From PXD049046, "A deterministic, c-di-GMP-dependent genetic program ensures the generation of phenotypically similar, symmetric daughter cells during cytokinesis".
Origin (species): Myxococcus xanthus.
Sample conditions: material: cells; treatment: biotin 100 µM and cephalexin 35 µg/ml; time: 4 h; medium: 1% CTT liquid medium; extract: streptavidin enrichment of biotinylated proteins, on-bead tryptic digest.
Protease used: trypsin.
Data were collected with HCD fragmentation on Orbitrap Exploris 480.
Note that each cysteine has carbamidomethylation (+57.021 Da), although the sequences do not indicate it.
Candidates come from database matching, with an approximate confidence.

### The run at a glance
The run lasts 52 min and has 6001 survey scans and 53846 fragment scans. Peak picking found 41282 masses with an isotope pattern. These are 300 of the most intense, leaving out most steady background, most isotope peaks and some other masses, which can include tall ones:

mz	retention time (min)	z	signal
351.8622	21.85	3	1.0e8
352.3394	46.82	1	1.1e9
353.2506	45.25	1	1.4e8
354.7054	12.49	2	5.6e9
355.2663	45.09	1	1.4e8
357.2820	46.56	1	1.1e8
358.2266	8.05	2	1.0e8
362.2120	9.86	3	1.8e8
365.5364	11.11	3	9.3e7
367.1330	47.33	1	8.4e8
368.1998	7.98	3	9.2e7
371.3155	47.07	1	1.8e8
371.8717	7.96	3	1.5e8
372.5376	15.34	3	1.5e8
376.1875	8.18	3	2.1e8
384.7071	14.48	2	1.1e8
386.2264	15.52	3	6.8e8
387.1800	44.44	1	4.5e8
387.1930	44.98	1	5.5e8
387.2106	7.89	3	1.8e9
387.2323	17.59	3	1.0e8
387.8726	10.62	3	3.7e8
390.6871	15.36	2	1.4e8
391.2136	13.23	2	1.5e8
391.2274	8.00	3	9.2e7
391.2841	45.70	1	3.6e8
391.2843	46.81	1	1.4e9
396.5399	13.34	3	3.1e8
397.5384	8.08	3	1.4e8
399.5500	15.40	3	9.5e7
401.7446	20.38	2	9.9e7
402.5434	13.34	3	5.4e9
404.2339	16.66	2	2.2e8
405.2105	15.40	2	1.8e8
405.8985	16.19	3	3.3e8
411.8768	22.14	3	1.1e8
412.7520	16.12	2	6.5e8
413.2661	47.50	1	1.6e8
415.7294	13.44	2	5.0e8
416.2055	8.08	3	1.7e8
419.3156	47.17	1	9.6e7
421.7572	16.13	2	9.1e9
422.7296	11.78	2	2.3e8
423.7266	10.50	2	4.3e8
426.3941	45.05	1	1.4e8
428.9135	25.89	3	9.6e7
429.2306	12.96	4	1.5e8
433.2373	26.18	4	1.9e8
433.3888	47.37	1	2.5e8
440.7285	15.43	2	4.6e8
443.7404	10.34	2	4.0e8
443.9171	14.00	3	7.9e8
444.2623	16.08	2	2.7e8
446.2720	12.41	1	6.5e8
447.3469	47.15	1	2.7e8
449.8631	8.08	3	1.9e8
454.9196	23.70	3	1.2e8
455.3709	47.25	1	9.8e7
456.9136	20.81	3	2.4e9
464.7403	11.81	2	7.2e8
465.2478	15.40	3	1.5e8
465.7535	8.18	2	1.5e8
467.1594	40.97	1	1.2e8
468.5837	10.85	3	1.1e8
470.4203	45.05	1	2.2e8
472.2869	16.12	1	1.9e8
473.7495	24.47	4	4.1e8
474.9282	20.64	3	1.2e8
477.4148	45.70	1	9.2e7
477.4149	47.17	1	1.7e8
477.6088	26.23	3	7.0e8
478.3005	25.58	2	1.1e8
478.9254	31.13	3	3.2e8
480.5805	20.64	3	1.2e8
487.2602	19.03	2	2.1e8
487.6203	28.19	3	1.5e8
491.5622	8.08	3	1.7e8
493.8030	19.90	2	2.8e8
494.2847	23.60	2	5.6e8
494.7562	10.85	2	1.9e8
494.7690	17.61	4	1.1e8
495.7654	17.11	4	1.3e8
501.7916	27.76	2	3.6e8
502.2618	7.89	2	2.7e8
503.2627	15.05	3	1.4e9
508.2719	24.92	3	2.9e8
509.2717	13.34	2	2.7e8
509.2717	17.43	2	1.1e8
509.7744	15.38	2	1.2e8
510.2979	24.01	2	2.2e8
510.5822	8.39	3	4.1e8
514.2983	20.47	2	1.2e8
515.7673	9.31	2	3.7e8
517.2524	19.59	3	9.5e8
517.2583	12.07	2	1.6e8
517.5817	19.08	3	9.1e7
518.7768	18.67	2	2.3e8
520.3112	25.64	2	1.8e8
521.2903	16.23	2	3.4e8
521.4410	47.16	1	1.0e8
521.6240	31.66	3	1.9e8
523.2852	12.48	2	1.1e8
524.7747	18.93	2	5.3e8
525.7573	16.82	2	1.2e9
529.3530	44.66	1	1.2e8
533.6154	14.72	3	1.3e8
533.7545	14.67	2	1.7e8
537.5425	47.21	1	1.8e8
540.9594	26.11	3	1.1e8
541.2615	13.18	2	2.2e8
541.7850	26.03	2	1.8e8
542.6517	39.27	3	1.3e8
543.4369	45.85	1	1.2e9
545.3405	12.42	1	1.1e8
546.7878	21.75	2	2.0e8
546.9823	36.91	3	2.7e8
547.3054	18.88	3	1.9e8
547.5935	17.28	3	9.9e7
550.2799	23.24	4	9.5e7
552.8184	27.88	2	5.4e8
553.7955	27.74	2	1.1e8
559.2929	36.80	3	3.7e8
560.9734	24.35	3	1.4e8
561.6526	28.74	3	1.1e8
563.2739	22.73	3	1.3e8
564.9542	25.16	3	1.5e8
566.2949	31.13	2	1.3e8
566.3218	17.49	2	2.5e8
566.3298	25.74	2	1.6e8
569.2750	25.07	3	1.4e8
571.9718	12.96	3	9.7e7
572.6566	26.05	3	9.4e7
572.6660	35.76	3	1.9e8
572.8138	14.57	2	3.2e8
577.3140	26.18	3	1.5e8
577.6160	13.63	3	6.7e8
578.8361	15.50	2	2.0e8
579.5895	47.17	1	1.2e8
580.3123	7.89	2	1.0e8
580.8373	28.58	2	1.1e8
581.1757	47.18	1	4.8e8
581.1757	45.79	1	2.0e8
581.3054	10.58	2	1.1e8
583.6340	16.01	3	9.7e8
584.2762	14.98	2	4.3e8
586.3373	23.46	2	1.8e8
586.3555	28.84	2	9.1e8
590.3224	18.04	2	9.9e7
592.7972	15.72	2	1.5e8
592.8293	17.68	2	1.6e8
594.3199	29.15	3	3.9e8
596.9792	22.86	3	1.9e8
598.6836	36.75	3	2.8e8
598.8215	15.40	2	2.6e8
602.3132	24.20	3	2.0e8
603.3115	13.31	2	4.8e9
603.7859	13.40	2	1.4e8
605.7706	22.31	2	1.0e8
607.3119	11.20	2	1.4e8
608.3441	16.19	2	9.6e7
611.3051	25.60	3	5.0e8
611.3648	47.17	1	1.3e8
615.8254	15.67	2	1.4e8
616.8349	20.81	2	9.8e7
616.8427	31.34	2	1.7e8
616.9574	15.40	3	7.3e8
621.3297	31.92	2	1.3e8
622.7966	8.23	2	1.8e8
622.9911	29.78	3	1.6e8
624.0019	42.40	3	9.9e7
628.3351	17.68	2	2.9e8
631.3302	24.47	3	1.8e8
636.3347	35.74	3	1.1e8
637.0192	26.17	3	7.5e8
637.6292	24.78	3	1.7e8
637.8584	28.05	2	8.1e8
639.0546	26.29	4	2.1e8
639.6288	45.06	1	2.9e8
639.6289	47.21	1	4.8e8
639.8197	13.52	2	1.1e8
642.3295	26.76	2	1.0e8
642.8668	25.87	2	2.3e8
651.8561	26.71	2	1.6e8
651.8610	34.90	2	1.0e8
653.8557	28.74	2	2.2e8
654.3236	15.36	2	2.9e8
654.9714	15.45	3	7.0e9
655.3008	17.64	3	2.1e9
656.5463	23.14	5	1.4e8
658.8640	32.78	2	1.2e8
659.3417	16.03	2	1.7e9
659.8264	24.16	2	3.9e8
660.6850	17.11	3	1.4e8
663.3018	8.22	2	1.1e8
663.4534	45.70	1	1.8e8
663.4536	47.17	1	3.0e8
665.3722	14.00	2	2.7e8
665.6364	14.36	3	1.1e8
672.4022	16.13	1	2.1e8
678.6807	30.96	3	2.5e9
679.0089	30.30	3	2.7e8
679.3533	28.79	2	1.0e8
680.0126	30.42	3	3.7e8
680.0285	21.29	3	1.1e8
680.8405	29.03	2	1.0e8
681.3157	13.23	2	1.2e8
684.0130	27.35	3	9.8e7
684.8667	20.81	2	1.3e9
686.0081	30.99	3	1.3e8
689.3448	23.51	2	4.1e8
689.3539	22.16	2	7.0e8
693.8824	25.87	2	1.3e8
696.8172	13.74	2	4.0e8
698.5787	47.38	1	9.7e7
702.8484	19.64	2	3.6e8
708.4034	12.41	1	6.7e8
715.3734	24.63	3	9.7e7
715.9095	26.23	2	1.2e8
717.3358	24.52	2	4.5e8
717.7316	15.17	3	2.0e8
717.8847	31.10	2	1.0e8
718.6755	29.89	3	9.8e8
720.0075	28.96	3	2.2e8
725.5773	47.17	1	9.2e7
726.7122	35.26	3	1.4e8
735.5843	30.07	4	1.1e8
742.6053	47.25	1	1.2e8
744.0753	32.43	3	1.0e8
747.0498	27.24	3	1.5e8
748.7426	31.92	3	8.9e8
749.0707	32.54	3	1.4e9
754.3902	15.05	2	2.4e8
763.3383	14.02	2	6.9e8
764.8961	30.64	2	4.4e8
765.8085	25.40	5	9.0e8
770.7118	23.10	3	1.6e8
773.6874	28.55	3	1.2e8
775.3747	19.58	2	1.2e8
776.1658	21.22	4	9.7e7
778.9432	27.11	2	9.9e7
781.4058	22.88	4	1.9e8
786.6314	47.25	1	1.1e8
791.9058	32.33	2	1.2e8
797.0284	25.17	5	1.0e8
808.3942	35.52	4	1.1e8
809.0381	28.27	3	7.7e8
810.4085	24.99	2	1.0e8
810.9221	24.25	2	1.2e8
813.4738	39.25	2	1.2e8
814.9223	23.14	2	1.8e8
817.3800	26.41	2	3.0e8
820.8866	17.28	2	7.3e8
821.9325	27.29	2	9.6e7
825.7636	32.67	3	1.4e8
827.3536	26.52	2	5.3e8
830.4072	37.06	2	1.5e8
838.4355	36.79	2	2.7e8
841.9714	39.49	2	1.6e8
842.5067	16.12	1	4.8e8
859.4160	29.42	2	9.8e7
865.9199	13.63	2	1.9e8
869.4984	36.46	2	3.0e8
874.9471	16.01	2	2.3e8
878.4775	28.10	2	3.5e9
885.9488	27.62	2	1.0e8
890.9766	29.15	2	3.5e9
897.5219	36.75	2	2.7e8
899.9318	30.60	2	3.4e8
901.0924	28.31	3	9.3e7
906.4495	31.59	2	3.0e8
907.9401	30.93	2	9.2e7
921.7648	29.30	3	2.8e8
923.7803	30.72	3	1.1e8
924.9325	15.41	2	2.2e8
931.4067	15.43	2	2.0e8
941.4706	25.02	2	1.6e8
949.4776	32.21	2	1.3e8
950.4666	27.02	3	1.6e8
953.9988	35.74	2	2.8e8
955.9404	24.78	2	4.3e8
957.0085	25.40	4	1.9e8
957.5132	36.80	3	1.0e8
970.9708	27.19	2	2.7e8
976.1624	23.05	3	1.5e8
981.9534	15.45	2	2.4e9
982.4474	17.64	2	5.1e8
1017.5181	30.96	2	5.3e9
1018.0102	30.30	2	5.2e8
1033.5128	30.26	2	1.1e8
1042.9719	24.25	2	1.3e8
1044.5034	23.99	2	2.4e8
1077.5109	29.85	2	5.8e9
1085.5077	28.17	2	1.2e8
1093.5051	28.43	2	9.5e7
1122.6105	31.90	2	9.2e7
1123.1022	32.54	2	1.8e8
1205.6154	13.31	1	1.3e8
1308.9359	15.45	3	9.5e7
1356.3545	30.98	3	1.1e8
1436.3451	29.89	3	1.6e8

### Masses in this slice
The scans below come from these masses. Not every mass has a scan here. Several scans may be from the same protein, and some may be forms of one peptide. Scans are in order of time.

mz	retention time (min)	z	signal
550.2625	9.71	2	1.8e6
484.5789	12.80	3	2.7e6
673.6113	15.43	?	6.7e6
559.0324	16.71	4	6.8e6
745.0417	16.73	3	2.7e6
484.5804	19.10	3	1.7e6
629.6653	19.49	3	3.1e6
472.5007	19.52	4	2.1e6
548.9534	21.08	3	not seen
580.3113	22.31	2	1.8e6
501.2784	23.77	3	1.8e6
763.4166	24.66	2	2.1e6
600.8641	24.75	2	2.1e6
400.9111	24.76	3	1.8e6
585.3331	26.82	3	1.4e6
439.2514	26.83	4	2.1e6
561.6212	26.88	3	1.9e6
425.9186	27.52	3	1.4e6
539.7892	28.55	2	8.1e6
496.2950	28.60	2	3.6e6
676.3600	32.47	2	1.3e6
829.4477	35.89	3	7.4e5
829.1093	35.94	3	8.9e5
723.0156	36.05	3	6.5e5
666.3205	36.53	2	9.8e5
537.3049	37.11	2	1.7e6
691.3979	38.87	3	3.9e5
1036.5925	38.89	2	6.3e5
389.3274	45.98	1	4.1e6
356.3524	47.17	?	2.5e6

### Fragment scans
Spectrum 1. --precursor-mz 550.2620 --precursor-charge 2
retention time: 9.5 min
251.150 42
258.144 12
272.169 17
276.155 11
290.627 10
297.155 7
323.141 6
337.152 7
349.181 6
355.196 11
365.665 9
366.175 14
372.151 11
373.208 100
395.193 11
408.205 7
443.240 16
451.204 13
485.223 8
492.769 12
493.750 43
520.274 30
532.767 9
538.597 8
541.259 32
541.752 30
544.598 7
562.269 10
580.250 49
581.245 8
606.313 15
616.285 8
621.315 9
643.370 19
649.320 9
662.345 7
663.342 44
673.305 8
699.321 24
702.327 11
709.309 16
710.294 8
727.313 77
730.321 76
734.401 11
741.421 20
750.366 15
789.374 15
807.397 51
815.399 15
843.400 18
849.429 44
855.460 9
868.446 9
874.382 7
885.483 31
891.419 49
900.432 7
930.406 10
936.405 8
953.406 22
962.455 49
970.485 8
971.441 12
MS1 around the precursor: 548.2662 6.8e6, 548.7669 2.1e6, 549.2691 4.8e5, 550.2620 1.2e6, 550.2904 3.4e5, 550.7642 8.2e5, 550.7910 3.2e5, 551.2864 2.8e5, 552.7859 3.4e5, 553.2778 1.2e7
Fragment assignments: y2 +EK 276.16 | y3 +P 373.21 | y4 +F 520.27 | y5 +E 649.32 | y7 +NQ 891.42 | y8 +A 962.46 | b3 +HAN 323.14 | b4 +Q 451.20 | b5 +E 580.25 | b5++ 290.63 | b6 +F 727.31 | b8 +PE 953.41 | y2-H2O 258.14 | y3-H2O 355.20 | b6-H2O 709.31 | b6-NH3 710.29 | a6 699.32 | p-H2O++ 541.26 | p-NH3++ 541.75 | int NQE 372.15
Rank 1: HANQEFPEK
Confidence: 99%
From: Uncharacterized protein (Q846S6)

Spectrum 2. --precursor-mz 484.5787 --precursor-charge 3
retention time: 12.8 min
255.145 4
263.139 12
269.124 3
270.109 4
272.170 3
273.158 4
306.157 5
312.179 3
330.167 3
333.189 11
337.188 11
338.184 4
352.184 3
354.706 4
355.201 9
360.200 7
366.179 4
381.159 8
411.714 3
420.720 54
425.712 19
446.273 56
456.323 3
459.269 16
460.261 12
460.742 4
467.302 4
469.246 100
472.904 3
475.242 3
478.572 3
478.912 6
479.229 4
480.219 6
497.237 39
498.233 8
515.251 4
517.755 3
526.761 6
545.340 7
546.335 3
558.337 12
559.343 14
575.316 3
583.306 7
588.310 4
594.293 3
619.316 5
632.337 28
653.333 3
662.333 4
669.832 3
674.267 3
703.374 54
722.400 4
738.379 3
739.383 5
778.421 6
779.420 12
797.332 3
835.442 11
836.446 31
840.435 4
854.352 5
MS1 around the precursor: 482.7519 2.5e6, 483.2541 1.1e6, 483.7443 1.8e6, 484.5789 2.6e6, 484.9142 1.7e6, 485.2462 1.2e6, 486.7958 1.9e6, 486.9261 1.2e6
Fragment assignments: y3 +ASR 333.19 | y4 +I 446.27 | y5 +E 575.32 | y6 +G 632.34 | y7 +A 703.37 | y8 +H 840.44 | y8++ 420.72 | y9++ +P 469.25 | y10++ +D 526.76 | y11++ +L 583.31 | y13++ +GT 662.33 | b5 515.25 | y8-H2O++ 411.71 | y10-H2O++ 517.76 | y13-H2O++ 653.33 | b3-H2O 269.12 | b3-NH3 270.11 | b5-H2O 497.24 | b6-H2O 594.29 | b7-H2O++ 366.18 | p-H2O+++ 478.57 | int PHA 306.16 | int TLD 330.17
Rank 1: QGTLDPHAGEIASR
Confidence: 99%
From: CBS/transporter associated domain protein (MXAN_4795, Q1D316)
Looks chimeric with: MGGYVVQGR [z=2] - y3 360.20 | y4 459.27 | y5 558.34 | y7 778.42 | y8 835.44

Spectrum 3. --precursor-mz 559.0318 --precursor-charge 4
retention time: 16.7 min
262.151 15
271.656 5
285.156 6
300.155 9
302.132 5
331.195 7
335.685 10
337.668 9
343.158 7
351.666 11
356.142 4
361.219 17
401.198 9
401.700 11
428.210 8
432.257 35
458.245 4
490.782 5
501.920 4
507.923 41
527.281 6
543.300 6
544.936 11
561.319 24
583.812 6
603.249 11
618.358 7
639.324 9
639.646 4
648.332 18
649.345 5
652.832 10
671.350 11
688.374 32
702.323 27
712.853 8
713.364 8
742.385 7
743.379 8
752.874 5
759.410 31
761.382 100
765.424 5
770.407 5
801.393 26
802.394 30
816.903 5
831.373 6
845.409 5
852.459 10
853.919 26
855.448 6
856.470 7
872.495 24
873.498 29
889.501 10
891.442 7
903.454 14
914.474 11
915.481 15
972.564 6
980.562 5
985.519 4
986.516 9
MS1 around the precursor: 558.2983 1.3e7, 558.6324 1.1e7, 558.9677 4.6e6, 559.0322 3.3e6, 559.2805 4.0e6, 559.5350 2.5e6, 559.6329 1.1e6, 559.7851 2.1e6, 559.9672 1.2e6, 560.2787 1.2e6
Fragment assignments: y5 618.36 | y6 +F 765.42 | y7 +S 852.46 | y8++ +K 490.78 | y10++ +AD 583.81 | y11++ +E 648.33 | y12++ +E 712.85 | y13++ +P 761.38 | y13+++ 507.92 | y15++ +GQ 853.92 | y16++ +V 903.45 | b3 +ALD 300.16 | b4 +Q 428.21 | b5 +V 527.28 | y11-H2O++ 639.32 | y13-NH3++ 752.87 | y14-NH3++ 816.90 | y15-NH3++ 845.41 | int QVG 285.16 | int DQV 343.16 | int PEE 356.14
Rank 1: ALDQVGQPEEADKSFSEVKR
Confidence: 99%
From: Uncharacterized protein (Q846S6)
Looks chimeric with: DKACQVVLAQQAVSR [z=3] - y2 262.15 | y3 361.22 | y4 432.26 | y6 688.37 | b6 702.32 | y7 759.41 | b7 801.39 | y8 872.50 | b8 914.47 | b9 985.52

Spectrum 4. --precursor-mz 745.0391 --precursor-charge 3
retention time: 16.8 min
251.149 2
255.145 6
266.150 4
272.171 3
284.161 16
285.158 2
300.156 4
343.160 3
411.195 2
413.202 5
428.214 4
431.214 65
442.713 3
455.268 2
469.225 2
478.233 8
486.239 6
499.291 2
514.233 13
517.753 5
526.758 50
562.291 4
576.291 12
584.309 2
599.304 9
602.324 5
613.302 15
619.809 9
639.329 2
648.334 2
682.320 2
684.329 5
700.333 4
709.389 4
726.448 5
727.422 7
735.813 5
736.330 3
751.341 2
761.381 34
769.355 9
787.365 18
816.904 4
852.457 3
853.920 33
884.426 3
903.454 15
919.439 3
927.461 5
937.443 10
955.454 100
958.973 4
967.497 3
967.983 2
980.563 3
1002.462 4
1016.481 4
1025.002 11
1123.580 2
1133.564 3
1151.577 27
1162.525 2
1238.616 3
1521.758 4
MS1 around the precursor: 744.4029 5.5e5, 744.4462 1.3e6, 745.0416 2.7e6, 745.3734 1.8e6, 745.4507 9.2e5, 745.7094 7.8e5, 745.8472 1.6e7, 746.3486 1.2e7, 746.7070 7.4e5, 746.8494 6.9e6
Same neutral mass as scan 3, in a different charge state and at about the same time. Shared peaks include that scan's b3, b4, y7, y11++, y13++, y15++ and y16++.
Fragment assignments: y7 852.46 | y8 +K 980.56 | y11++ +EAD 648.33 | y13 +PE 1521.76 | y13++ 761.38 | y15++ +GQ 853.92 | y16++ +V 903.45 | y18++ +DQ 1025.00 | b3 +ALD 300.16 | b4 +Q 428.21 | b6 +VG 584.31 | y11-H2O++ 639.33 | y14-NH3++ 816.90 | y17-NH3++ 958.97 | y18-NH3++ 1016.48 | b13-H2O++ 682.32 | int QVG 285.16 | int DQV 343.16 | int DKSF 478.23
Rank 1: ALDQVGQPEEADKSFSEVKR
Confidence: 90%
From: Uncharacterized protein (Q846S6)

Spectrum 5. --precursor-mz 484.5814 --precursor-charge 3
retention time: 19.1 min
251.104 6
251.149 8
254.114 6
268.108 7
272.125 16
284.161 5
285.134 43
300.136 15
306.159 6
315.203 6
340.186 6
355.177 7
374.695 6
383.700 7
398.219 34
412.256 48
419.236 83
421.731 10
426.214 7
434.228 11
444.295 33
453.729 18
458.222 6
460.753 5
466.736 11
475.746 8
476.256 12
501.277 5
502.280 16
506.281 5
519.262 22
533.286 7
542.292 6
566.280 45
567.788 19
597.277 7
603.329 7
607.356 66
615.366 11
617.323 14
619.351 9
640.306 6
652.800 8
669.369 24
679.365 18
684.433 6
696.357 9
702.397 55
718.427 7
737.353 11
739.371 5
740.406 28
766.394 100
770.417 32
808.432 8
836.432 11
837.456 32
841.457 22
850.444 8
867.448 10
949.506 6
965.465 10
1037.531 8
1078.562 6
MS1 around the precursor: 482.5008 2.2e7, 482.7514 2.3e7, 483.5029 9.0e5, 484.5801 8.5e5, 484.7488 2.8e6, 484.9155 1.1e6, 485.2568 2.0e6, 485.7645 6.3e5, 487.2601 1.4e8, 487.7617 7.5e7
Fragment assignments: b2 +FH 285.13 | b3 +L 398.22 | b8++ 519.26 | b9++ +P 567.79 | b10++ +V 617.32
Rank 1: FHLPQREEPVEA
Confidence: 90%
From: CBS/transporter associated domain protein (MXAN_4795, Q1D316)
Looks chimeric with: TTSIM[Oxidation]LMR [z=2] - y2 306.16 | y4 566.28 | y5 679.37 | y6 766.39 | y7 867.45

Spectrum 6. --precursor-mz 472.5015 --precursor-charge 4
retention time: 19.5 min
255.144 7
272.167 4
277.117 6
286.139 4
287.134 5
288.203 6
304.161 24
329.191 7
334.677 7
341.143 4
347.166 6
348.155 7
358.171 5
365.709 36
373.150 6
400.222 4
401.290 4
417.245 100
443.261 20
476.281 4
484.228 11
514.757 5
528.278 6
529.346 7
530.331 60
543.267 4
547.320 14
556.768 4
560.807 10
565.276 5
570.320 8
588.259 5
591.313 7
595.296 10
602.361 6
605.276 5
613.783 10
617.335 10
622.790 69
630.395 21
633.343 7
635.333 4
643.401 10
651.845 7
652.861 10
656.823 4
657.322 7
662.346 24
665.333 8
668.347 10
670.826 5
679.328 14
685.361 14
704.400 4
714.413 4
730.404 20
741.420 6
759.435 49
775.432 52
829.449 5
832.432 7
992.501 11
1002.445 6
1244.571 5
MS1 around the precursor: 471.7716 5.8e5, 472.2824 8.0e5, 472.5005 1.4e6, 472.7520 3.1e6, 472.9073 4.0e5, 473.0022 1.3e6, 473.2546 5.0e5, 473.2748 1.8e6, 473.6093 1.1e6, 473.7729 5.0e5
Fragment assignments: y2 +ER 304.16 | y3 +L 417.25 | y4 +I 530.33 | b3 +NKD 358.17 | b5 +GL 528.28 | b6 +E 657.32 | b9++ +KNE 514.76 | b10++ +T 565.28 | b11 +D 1244.57 | b11++ 622.79 | b12++ +I 679.33 | y2-NH3 287.13 | y3-NH3 400.22 | y6-NH3 741.42 | b3-NH3 341.14 | b10-NH3++ 556.77 | b11-H2O++ 613.78 | b12-NH3++ 670.83 | int DGL 286.14
Rank 1: NKDGLEKNETDIILER
Confidence: 99%
From: Uncharacterized protein (Q846S6)
Looks chimeric with: LALKYDAISPQAK [z=3] - y4 443.26 | b6 704.40 | y7 714.41 | b7 775.43 | y9 992.50

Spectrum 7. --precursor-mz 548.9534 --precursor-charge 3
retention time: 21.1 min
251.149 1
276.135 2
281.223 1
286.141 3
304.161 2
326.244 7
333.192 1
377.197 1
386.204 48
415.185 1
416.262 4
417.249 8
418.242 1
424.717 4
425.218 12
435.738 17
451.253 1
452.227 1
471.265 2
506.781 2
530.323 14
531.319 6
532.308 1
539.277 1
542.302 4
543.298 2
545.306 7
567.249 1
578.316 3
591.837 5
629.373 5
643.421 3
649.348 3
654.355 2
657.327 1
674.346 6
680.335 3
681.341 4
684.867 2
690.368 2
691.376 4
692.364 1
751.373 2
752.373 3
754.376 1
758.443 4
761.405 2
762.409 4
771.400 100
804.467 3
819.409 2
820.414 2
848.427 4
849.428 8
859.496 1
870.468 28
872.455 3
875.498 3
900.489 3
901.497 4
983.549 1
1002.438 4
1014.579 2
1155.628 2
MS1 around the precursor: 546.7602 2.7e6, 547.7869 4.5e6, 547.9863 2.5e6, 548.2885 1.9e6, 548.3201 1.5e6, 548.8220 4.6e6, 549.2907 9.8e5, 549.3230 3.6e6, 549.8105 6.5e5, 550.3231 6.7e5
Against scan 6, the neutral mass is about 242.14 Da lighter. Shared peaks include that scan's y2, y3 and y4. Moved by the same mass: that scan's b5 to 286.14 (b3 here), b6 to 415.19 (b4 here), b11 to 1002.44 (b9 here).
Fragment assignments: y2 +ER 304.16 | y3 +L 417.25 | y4 +I 530.32 | y5 +I 643.42 | y6 +D 758.44 | y7 +T 859.50 | b3 +DGL 286.14 | b4 +E 415.19 | b6 +KN 657.33 | b9 +ETD 1002.44
Rank 1: DGLEKNETDIILER
Confidence: 90%
From: Uncharacterized protein (Q846S6)
Looks chimeric with: LIVPEEGLAR [z=2] - b3 326.24 | y4 416.26 | y5 545.31 | y6 674.35 | y7 771.40 | y8 870.47

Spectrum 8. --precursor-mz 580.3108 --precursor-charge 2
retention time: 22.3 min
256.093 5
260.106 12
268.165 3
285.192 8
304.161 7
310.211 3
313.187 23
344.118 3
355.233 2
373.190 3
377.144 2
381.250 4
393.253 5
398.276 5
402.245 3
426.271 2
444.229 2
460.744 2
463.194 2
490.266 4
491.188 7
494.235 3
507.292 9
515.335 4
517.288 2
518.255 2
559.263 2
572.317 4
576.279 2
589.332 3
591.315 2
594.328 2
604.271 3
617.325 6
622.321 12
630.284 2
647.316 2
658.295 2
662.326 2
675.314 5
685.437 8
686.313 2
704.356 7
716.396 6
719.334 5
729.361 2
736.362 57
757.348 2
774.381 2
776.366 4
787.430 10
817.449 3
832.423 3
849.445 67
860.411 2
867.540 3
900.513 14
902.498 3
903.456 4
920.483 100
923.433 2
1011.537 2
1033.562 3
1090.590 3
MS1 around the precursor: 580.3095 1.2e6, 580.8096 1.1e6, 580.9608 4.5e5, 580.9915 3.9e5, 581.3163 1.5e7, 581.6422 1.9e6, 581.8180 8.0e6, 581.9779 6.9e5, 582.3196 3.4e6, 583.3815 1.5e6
Fragment assignments: y2 +ER 304.16 | y4 +VD 518.26 | y5 +V 617.33 | y6 +V 716.40 | y7 +A 787.43 | y8 +L 900.51 | b2 +MQ 260.11 | b3 +L 373.19 | b4 +A 444.23 | y9-NH3 1011.54
Rank 1: MQLAVVVDER
Confidence: 90%
From: CBS/transporter associated domain protein (MXAN_4795, Q1D316)

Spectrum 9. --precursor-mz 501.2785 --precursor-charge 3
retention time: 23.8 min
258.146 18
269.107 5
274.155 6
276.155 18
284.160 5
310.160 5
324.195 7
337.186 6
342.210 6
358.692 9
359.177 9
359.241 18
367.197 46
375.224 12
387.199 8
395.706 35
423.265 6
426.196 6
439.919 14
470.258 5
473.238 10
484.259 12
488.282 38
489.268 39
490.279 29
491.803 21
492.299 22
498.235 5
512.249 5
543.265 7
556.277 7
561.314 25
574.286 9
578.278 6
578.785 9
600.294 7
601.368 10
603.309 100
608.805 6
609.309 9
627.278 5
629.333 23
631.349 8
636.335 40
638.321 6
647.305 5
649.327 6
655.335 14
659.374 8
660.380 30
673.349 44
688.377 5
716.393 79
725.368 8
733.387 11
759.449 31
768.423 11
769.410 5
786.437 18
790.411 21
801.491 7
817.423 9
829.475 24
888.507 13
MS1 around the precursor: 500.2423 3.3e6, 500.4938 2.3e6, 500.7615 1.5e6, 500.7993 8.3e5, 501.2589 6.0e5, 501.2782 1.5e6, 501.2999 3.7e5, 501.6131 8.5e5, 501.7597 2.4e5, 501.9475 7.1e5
Fragment assignments: y3 +IAR 359.24 | y4 +E 488.28 | y5 +D 603.31 | y6 +L 716.39 | y7 +I 829.48 | b4 473.24 | b5 +T 574.29 | b6 +V 673.35 | b6++ 337.19 | b7 +I 786.44 | y3-NH3 342.21 | b5-H2O 556.28 | b6-H2O 655.34 | b7-H2O 768.42 | b7-NH3 769.41
Rank 1: TKNETVILDEIAR
Confidence: 99%
From: Uncharacterized protein (Q846S6)

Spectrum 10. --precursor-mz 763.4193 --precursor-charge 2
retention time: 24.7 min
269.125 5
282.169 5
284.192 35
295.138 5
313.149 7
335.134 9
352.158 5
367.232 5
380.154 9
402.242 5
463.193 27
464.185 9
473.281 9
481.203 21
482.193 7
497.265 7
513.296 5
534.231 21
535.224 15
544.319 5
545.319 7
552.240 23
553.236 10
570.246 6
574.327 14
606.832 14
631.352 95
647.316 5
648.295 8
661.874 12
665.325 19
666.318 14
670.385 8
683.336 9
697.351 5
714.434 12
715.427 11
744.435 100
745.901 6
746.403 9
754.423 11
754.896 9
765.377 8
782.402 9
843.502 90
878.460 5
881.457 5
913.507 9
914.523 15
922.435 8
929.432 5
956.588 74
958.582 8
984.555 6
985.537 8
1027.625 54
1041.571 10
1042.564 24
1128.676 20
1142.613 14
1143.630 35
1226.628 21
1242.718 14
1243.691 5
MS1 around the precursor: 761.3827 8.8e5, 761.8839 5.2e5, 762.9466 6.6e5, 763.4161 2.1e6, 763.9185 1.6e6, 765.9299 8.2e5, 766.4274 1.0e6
Fragment assignments: y3 +NIR 402.24 | y4 +A 473.28 | y5 +T 574.33 | y6 +G 631.35 | y7 +L 744.44 | y8 +V 843.50 | y9 +L 956.59 | y10 +A 1027.63 | y11 +T 1128.68 | y12 +N 1242.72 | y13++ +P 670.39 | b6 570.25 | b7 +L 683.34 | b8 +V 782.40 | y13-NH3++ 661.87 | b4-H2O 380.15 | b5-H2O 481.20 | b5-NH3 482.19 | b6-H2O 552.24 | b7-H2O 665.33 | b7-NH3 666.32 | b8-NH3 765.38 | b9-NH3 878.46 | p-H2O++ 754.42 | p-NH3++ 754.90 | int GPN 269.13 | int PNT-H2O 295.14 | int PNT 313.15
Rank 1: EGPNTALVLGTANIR
Confidence: 99%
From: CBS/transporter associated domain protein (MXAN_4795, Q1D316)

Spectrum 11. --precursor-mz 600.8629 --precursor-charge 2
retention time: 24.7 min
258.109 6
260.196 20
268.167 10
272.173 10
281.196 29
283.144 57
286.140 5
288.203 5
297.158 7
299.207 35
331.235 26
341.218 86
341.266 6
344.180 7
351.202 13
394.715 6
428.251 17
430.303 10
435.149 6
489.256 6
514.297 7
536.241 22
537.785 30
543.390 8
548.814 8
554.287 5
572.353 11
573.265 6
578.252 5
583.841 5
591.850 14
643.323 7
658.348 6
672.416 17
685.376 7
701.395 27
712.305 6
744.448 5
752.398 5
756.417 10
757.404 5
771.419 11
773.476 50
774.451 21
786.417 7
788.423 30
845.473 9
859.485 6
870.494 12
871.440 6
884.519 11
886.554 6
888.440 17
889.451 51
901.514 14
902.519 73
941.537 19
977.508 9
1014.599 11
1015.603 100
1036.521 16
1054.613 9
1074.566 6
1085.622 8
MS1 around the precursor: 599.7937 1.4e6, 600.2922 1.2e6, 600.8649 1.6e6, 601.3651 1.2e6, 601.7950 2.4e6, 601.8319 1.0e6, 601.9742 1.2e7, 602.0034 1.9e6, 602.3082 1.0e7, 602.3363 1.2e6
Fragment assignments: y2 +LK 260.20 | y3 +A 331.24 | y4 +V 430.30 | y5 +L 543.39 | y7 +TE 773.48 | y8 +E 902.52 | y9 +L 1015.60 | y10++ +K 572.35 | b3 +GKL 299.21 | b4 +E 428.25 | b6 +TE 658.35 | b7 +L 771.42 | b8 +V 870.49 | b9 +A 941.54 | b10 +L 1054.61 | y8-H2O 884.52 | b3-H2O 281.20 | int LET 344.18
Rank 1: GKLETELVALK
Confidence: 99%
From: Uncharacterized protein (Q846S6)

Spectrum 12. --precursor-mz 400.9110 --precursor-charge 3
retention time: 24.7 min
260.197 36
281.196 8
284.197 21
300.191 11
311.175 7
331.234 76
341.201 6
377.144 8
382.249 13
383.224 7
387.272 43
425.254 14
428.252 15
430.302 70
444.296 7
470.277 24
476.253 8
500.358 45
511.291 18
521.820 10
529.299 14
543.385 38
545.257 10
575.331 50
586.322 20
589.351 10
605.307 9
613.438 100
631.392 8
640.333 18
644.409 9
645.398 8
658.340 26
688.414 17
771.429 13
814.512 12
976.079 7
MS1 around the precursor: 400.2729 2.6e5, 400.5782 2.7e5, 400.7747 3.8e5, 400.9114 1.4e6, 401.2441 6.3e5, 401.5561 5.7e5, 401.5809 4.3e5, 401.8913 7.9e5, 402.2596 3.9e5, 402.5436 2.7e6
Same neutral mass as scan 11, in a different charge state and at about the same time. Recurring here: that scan's b4, b6, b7, y2, y3, y4 and y5.
Fragment assignments: y2 +LK 260.20 | y3 +A 331.23 | y4 +V 430.30 | y5 +L 543.39 | b4 428.25 | b5 +T 529.30 | b6 +E 658.34 | b7 +L 771.43 | b3-H2O 281.20 | b5-H2O 511.29 | b6-H2O 640.33 | int LVA 284.20
Rank 1: GKLETELVALK
Confidence: 99%
From: Uncharacterized protein (Q846S6)

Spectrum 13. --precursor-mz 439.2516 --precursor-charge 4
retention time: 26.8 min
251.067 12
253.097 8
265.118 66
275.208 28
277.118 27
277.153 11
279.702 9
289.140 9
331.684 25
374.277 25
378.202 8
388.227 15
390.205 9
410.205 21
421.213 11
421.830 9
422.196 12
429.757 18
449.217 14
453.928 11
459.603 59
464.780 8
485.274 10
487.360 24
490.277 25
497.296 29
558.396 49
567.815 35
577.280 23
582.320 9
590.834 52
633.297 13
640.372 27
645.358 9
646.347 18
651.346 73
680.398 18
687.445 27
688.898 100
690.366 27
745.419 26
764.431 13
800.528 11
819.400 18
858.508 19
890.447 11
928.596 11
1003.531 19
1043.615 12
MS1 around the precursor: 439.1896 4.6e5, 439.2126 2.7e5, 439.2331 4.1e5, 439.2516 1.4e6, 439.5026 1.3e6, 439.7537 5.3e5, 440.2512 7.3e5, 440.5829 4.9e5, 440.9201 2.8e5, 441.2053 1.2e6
Fragment assignments: y2 +KK 275.21 | y3 +V 374.28 | y4 +L 487.36 | y5 +A 558.40 | y5++ 279.70 | y6 +E 687.45 | y7 +L 800.53 | y9 +DQ 1043.62 | y10++ +H 590.83 | y11++ +V 640.37 | y12++ +P 688.90 | y12+++ 459.60 | y13+++ +L 497.30 | b2 +TY 265.12 | b3 +L 378.20 | y10-NH3++ 582.32 | int YL 277.15 | int PVHD 449.22
Rank 1: TYLPVHDQLEALVKK
Confidence: 99%
From: Uncharacterized protein (Q846S6)

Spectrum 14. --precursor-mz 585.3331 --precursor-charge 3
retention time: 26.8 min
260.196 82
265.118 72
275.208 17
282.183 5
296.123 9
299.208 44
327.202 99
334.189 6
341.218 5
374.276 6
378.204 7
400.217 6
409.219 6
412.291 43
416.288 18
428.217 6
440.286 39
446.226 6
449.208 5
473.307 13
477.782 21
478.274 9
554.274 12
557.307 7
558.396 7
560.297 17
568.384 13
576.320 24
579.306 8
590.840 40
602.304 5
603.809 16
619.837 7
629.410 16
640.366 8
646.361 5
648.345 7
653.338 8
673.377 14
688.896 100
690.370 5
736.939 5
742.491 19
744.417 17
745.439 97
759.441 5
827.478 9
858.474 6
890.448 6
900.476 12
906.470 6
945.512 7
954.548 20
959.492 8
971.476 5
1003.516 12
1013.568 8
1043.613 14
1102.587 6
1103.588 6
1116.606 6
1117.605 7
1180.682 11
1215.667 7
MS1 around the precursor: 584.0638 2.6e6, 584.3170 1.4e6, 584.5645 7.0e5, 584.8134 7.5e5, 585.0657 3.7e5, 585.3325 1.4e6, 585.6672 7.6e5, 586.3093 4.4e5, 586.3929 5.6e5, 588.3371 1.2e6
The same neutral mass as scan 13, at another charge and at about the same time. The peaks in common include scan 13's b3, y2, y3, y5, y9, y10++, y11++ and y12++.
Fragment assignments: y2 +KK 275.21 | y3 +V 374.28 | y5 +AL 558.40 | y9 1043.61 | y10 +H 1180.68 | y10++ 590.84 | y11++ +V 640.37 | y12++ +P 688.90 | y13++ +L 745.44 | b2 +TY 265.12 | b3 +L 378.20 | y13-NH3++ 736.94 | int PVH 334.19 | int ALVK 412.29
Rank 1: TYLPVHDQLEALVKK
Confidence: 99%
From: Uncharacterized protein (Q846S6)
Looks chimeric with: QSPLALWQAR [z=2] - y4 560.30 | y5 673.38 | y6 744.42 | y8 954.55

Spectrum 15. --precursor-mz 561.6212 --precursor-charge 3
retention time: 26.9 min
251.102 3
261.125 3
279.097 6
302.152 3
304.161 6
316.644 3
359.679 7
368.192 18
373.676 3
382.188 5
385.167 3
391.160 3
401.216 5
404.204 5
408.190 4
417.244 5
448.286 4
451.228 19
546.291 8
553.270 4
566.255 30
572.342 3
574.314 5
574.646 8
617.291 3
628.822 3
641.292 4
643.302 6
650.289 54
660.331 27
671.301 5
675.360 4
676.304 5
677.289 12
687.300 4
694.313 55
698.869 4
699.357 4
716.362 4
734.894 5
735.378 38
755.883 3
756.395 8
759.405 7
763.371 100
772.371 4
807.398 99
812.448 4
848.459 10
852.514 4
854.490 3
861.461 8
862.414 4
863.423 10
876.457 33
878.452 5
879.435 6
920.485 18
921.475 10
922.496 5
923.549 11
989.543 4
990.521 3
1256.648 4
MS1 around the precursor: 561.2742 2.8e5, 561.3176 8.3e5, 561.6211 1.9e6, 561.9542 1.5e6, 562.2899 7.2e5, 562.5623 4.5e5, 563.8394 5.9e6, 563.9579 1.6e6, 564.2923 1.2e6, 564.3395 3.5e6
Fragment assignments: y2 +ER 304.16 | y3 +F 451.23 | y4 +D 566.26 | y5 +Q 694.31 | y6 +L 807.40 | y6++ 404.20 | y7 +I 920.49 | y9++ +NI 574.31 | b5 650.29 | b6 +I 763.37 | b6++ 382.19 | b7 +I 876.46 | b8 +L 989.54 | y5-H2O 676.30 | y5-NH3 677.29 | b5-H2O++ 316.64 | b6-NH3++ 373.68 | a6 735.38 | a7 848.46 | int QDF 391.16
Rank 1: YRESNIILQDFER
Confidence: 99%
From: Uncharacterized protein (Q846S6)

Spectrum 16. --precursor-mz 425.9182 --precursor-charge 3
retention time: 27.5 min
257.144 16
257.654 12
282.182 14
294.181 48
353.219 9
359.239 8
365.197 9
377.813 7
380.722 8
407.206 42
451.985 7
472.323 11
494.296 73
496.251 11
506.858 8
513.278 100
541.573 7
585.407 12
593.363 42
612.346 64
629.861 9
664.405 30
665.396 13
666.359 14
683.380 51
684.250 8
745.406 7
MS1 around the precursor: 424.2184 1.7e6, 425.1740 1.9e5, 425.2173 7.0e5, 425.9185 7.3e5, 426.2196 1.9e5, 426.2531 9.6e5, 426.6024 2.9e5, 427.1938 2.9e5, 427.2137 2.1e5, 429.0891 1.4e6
Fragment assignments: y2 +FK 294.18 | y4 +SL 494.30 | y5 +V 593.36 | y6 +A 664.41 | b4 513.28 | b4++ 257.14 | b5 +V 612.35 | b6 +A 683.38 | b4-NH3 496.25 | b6-NH3 666.36
Rank 1: QRLDVAVSLFK
Confidence: 99%
From: Uncharacterized protein (Q846S6)

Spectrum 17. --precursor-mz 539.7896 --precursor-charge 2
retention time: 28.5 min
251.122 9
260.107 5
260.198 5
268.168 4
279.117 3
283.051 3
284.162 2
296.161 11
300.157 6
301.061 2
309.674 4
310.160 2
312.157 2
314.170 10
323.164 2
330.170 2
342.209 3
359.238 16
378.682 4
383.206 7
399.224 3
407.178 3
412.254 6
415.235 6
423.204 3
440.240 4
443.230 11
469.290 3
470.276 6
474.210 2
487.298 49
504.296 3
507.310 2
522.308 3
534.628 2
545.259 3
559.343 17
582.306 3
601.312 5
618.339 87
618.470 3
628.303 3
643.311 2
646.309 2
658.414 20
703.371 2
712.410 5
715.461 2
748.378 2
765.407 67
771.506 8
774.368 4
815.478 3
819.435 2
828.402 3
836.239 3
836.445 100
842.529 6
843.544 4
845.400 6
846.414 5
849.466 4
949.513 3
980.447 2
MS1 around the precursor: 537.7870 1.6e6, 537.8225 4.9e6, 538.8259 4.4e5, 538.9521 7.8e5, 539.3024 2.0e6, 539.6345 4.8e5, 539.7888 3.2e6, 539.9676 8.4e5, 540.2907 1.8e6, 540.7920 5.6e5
Fragment assignments: y3 +LAR 359.24 | y4 +Q 487.30 | y5 +M 618.34 | y5++ 309.67 | y6 +F 765.41 | y6++ 383.21 | y7 +A 836.45 | y8 +L 949.51 | b3 +ELA 314.17 | y3-NH3 342.21 | y4-H2O 469.29 | y4-NH3 470.28 | y5-NH3 601.31 | y6-NH3 748.38 | b3-H2O 296.16 | b4-H2O 443.23 | int FM-CO 251.12 | int MQ 260.11 | int FM 279.12
Rank 1: ELAFMQLAR
Confidence: 99%
From: Uncharacterized protein (Q846S6)
Looks chimeric with: SKEEATQALVAEVLK [z=3] - y2 260.20 | b5 545.26 | y5 559.34 | y6 658.41 | y8 842.53 | b8 845.40

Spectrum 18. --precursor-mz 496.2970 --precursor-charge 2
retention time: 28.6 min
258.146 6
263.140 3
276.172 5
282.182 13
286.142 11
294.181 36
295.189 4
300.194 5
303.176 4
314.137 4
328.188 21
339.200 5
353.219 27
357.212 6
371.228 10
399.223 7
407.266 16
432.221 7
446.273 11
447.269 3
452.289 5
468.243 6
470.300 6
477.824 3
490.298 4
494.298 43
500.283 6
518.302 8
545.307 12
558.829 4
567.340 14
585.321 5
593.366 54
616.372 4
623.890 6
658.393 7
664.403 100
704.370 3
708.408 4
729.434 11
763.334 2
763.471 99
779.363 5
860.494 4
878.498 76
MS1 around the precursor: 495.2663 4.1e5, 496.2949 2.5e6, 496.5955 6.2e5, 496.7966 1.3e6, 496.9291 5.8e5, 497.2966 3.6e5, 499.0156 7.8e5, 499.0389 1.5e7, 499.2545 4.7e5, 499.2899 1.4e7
Compared with scan 16, the neutral mass is about 284.15 Da lighter. The peaks in common include that scan's y2, y4, y5 and y6. Shifted by that mass: scan 16's b5 to 328.19 (b3 here), b6 to 399.22 (b4 here).
Fragment assignments: y2 +FK 294.18 | y3 +L 407.27 | y4 +S 494.30 | y5 +V 593.37 | y6 +A 664.40 | y7 +V 763.47 | y8 +D 878.50 | b3 +LDV 328.19 | b4 +A 399.22 | b6 +VS 585.32 | y2-H2O 276.17 | y8-H2O 860.49 | a3 300.19 | a4 371.23 | int AVS 258.15 | int DVA 286.14 | int VAVS 357.21
Rank 1: LDVAVSLFK
Confidence: 99%
From: Uncharacterized protein (Q846S6)

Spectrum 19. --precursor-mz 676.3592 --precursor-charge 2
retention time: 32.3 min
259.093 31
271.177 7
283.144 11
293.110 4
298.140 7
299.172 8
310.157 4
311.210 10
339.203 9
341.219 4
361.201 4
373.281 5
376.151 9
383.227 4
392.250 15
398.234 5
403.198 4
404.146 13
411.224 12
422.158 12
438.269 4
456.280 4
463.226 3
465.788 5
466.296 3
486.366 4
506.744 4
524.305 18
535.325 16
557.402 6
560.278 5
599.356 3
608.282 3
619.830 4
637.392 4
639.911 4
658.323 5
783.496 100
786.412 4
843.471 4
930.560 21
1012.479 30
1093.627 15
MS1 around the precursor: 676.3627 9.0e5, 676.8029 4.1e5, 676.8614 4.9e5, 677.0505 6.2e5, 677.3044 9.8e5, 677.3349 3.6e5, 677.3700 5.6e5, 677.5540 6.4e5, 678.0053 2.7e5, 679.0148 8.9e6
Fragment assignments: y3 +ILK 373.28 | y4 +L 486.37 | y5 +A 557.40 | y7 +PE 783.50 | y7++ 392.25 | y8 +F 930.56 | y8++ 465.79 | y9 +Y 1093.63 | b2 +EE 259.09 | b3 +Y 422.16 | b3-H2O 404.15 | int PEA 298.14 | int PEAL 411.22 | int PEALI 524.31 | int PEALIL 637.39
Rank 1: EEYFPEALILK
Confidence: 99%
From: Uncharacterized protein (Q846S6)

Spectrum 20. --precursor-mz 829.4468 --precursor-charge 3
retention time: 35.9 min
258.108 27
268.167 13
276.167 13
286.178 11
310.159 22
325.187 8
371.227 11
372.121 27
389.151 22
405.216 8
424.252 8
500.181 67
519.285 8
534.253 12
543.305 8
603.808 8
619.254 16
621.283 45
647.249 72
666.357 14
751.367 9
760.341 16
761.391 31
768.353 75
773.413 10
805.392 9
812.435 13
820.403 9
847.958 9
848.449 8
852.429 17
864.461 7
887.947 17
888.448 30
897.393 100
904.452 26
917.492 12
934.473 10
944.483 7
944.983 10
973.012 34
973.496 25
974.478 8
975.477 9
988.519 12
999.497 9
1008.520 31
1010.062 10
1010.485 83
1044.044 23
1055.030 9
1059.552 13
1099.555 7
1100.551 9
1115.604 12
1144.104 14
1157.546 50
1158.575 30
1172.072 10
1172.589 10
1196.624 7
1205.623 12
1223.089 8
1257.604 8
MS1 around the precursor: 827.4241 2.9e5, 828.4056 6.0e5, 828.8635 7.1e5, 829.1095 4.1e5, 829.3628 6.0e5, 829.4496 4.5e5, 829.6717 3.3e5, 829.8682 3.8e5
Fragment assignments: y7 761.39 | y9 +GV 917.49 | y10 +A 988.52 | y11 +A 1059.55 | y12 +H 1196.62 | y17++ 852.43 | y18++ +A 887.95 | y19++ +L 944.48 | y20++ +G 973.01 | y21++ +A 1008.52 | y22++ +A 1044.04 | y24++ +SL 1144.10 | b3 +VVS 286.18 | y21-H2O++ 999.50 | b3-H2O 268.17 | y18++ isotope 888.45 | y19++ isotope 944.98
Rank 1: VVSLAAGLASATFTHAAGVPAVFDGR as its M+1 isotope
Confidence: 99%
From: tRNA(His) guanylyltransferase (BHS09_29840, A0AAE6KUV9)

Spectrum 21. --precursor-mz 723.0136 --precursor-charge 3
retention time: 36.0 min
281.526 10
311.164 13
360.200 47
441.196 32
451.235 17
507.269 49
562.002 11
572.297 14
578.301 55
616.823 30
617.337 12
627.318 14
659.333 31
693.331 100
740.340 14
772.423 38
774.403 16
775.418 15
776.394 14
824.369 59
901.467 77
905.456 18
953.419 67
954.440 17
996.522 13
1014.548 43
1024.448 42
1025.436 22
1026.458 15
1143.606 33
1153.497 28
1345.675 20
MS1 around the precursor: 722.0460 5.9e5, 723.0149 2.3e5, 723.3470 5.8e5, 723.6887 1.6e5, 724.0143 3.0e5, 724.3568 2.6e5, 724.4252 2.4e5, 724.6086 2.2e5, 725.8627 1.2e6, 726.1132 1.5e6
Fragment assignments: y3 +ANR 360.20 | y4 +F 507.27 | y5 +A 578.30 | y6 +D 693.33 | y7 +M 824.37 | y8 +E 953.42 | y9 +A 1024.45 | y10 +E 1153.50 | b6 659.33 | b7 +L 772.42 | b8 +E 901.47 | b8++ 451.24 | b9 +L 1014.55 | b10 +E 1143.61 | b10++ 572.30 | b9-H2O 996.52
Rank 1: KTNDSILELEAEMDAFANR
Confidence: 99%
From: Uncharacterized protein (Q846S6)

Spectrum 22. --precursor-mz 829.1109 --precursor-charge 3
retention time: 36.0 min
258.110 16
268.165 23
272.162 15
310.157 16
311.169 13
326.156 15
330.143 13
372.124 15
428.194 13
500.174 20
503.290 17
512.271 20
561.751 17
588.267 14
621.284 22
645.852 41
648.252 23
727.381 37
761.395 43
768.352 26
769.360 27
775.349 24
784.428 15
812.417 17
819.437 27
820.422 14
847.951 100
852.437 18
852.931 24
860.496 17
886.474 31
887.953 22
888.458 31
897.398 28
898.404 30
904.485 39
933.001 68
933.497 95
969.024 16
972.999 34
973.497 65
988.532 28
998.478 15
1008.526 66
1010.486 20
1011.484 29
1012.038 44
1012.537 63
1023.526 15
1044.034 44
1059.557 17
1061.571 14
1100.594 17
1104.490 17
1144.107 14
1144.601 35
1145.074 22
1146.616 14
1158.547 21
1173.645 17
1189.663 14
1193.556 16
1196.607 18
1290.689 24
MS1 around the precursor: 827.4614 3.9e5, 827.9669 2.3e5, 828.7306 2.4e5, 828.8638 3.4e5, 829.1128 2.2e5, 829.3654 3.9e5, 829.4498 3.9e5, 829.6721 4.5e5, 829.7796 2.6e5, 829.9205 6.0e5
Fragment assignments: y7 761.40 | y10 +AGV 988.53 | y11 +A 1059.56 | y12 +H 1196.61 | y17++ 852.44 | y18++ +A 887.95 | y20++ +GL 973.00 | y21++ +A 1008.53 | y22++ +A 1044.03 | y23++ +L 1100.59 | y24++ +S 1144.11 | y3-NH3 330.14 | b3-H2O 268.17 | int SLA 272.16 | y17++ isotope 852.93 | y18++ isotope 888.46 | y20++ isotope 973.50 | y24++ isotope 1144.60
Rank 1: VVSLAAGLASATFTHAAGVPAVFDGR
Confidence: 90%
From: tRNA(His) guanylyltransferase (BHS09_29840, A0AAE6KUV9)

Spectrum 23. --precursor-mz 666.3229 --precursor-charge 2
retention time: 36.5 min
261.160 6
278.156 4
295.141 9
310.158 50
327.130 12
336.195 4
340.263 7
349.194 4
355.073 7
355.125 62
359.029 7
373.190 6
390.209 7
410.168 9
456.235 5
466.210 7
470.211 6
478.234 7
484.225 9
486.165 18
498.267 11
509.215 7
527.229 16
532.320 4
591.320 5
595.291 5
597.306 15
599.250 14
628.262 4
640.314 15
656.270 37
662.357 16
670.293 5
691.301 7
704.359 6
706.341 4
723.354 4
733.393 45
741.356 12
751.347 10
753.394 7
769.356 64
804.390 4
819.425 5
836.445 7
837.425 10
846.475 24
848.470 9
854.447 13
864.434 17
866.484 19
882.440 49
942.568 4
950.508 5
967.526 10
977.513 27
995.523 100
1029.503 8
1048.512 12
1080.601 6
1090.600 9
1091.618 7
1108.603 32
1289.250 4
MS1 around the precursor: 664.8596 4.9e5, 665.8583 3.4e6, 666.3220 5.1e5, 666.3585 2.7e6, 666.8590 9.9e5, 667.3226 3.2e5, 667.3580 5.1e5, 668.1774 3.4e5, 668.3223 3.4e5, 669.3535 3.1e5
Fragment assignments: y2 +MK 278.16 | y3 +A 349.19 | y4 +E 478.23 | y5 +I 591.32 | y6 +A 662.36 | y7 +A 733.39 | y8 +L 846.48 | y9 +M 977.51 | b4 355.13 | b5 +M 486.17 | b6 +L 599.25 | b7 +A 670.29 | a4 327.13
Rank 1: AN[Ammonia-loss]GEMLAAIEAMK
Confidence: 70%
From: Uncharacterized protein (Q846S6), if the peptide is right

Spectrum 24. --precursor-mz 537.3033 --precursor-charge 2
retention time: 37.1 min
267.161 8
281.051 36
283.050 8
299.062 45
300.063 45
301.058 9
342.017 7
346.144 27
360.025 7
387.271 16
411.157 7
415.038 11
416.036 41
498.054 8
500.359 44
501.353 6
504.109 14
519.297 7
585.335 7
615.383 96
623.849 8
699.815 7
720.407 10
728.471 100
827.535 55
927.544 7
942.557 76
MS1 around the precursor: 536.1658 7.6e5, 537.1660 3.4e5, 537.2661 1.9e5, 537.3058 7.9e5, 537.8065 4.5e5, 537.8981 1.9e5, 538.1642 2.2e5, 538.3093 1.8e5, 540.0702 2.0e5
Fragment assignments: y3 +LVR 387.27 | y4 +L 500.36 | y5 +D 615.38 | y6 +L 728.47 | y7 +V 827.54 | y8 +D 942.56 | b3 +MDV 346.14
Rank 1: MDVLDLLVR
Confidence: 99%
From: Imidazolonepropionase (hutI, Q1D4A5)

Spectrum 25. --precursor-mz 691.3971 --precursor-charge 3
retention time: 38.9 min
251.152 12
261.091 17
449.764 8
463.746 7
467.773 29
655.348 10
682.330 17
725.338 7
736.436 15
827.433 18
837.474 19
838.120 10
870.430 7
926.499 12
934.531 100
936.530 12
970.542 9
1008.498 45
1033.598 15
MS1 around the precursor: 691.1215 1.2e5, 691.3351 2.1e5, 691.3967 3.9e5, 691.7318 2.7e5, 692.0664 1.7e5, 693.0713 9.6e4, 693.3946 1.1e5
Fragment assignments: y6 736.44 | y7 +T 837.47 | y8 +P 934.53 | y8++ 467.77 | y9 +V 1033.60 | b7 655.35 | b9 +TA 827.43 | b10 +V 926.50
Rank 1: ALADANVTAVLVPTSTLFLR
Confidence: 90%
From: Imidazolonepropionase (hutI, Q1D4A5)

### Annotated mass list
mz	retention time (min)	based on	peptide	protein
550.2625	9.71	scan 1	HANQEFPEK	Uncharacterized protein (Q846S6)
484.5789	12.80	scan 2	QGTLDPHAGEIASR	CBS/transporter associated domain protein (Q1D316)
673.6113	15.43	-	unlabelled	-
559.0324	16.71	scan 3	ALDQVGQPEEADKSFSEVKR	Uncharacterized protein (Q846S6)
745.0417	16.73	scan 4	ALDQVGQPEEADKSFSEVKR	Uncharacterized protein (Q846S6)
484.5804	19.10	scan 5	FHLPQREEPVEA	CBS/transporter associated domain protein (Q1D316)
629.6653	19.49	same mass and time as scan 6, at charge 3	NKDGLEKNETDIILER	Uncharacterized protein (Q846S6)
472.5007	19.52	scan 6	NKDGLEKNETDIILER	Uncharacterized protein (Q846S6)
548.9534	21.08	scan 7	DGLEKNETDIILER	Uncharacterized protein (Q846S6)
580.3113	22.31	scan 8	MQLAVVVDER	CBS/transporter associated domain protein (Q1D316)
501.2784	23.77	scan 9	TKNETVILDEIAR	Uncharacterized protein (Q846S6)
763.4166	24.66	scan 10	EGPNTALVLGTANIR	CBS/transporter associated domain protein (Q1D316)
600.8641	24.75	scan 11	GKLETELVALK	Uncharacterized protein (Q846S6)
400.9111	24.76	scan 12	GKLETELVALK	Uncharacterized protein (Q846S6)
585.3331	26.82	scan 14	TYLPVHDQLEALVKK	Uncharacterized protein (Q846S6)
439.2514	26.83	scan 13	TYLPVHDQLEALVKK	Uncharacterized protein (Q846S6)
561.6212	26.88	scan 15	YRESNIILQDFER	Uncharacterized protein (Q846S6)
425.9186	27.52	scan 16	QRLDVAVSLFK	Uncharacterized protein (Q846S6)
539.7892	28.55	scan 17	ELAFMQLAR	Uncharacterized protein (Q846S6)
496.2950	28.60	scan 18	LDVAVSLFK	Uncharacterized protein (Q846S6)
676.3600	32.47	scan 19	EEYFPEALILK	Uncharacterized protein (Q846S6)
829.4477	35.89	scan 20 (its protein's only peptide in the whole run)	VVSLAAGLASATFTHAAGVPAVFDGR as its M+1 isotope	tRNA(His) guanylyltransferase (A0AAE6KUV9) (rests on one peptide)
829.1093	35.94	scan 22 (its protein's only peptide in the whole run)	VVSLAAGLASATFTHAAGVPAVFDGR	tRNA(His) guanylyltransferase (A0AAE6KUV9) (rests on one peptide)
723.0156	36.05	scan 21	KTNDSILELEAEMDAFANR	Uncharacterized protein (Q846S6)
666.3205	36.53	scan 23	AN[Ammonia-loss]GEMLAAIEAMK (uncertain)	Uncharacterized protein (Q846S6), if the peptide is right
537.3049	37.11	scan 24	MDVLDLLVR	hutI
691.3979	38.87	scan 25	ALADANVTAVLVPTSTLFLR	hutI
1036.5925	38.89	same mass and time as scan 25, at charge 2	ALADANVTAVLVPTSTLFLR	hutI
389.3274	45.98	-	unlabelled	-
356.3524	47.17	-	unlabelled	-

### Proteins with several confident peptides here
- Scans 1, 3, 4, 6, 7, 9, 11, 12, 13, 14, 15, 16, 17, 18, 19 and 21: 13 peptides of Uncharacterized protein (Q846S6). These scans cover residues 144-154, 229-250, 269-288, 363-371, 430-440, 450-477, 495-510, 523-541 and 575-585 of its 673 residues. Scan 23 may belong here too.
- Scans 2, 5, 8 and 10: 4 peptides of CBS/transporter associated domain protein (MXAN_4795, Q1D316). These scans cover residues 183-196, 298-307, 341-355 and 416-427 of its 427 residues.
- Scans 24 and 25: 2 peptides of Imidazolonepropionase (hutI, Q1D4A5). These scans cover residues 1-9 and 284-303 of its 421 residues.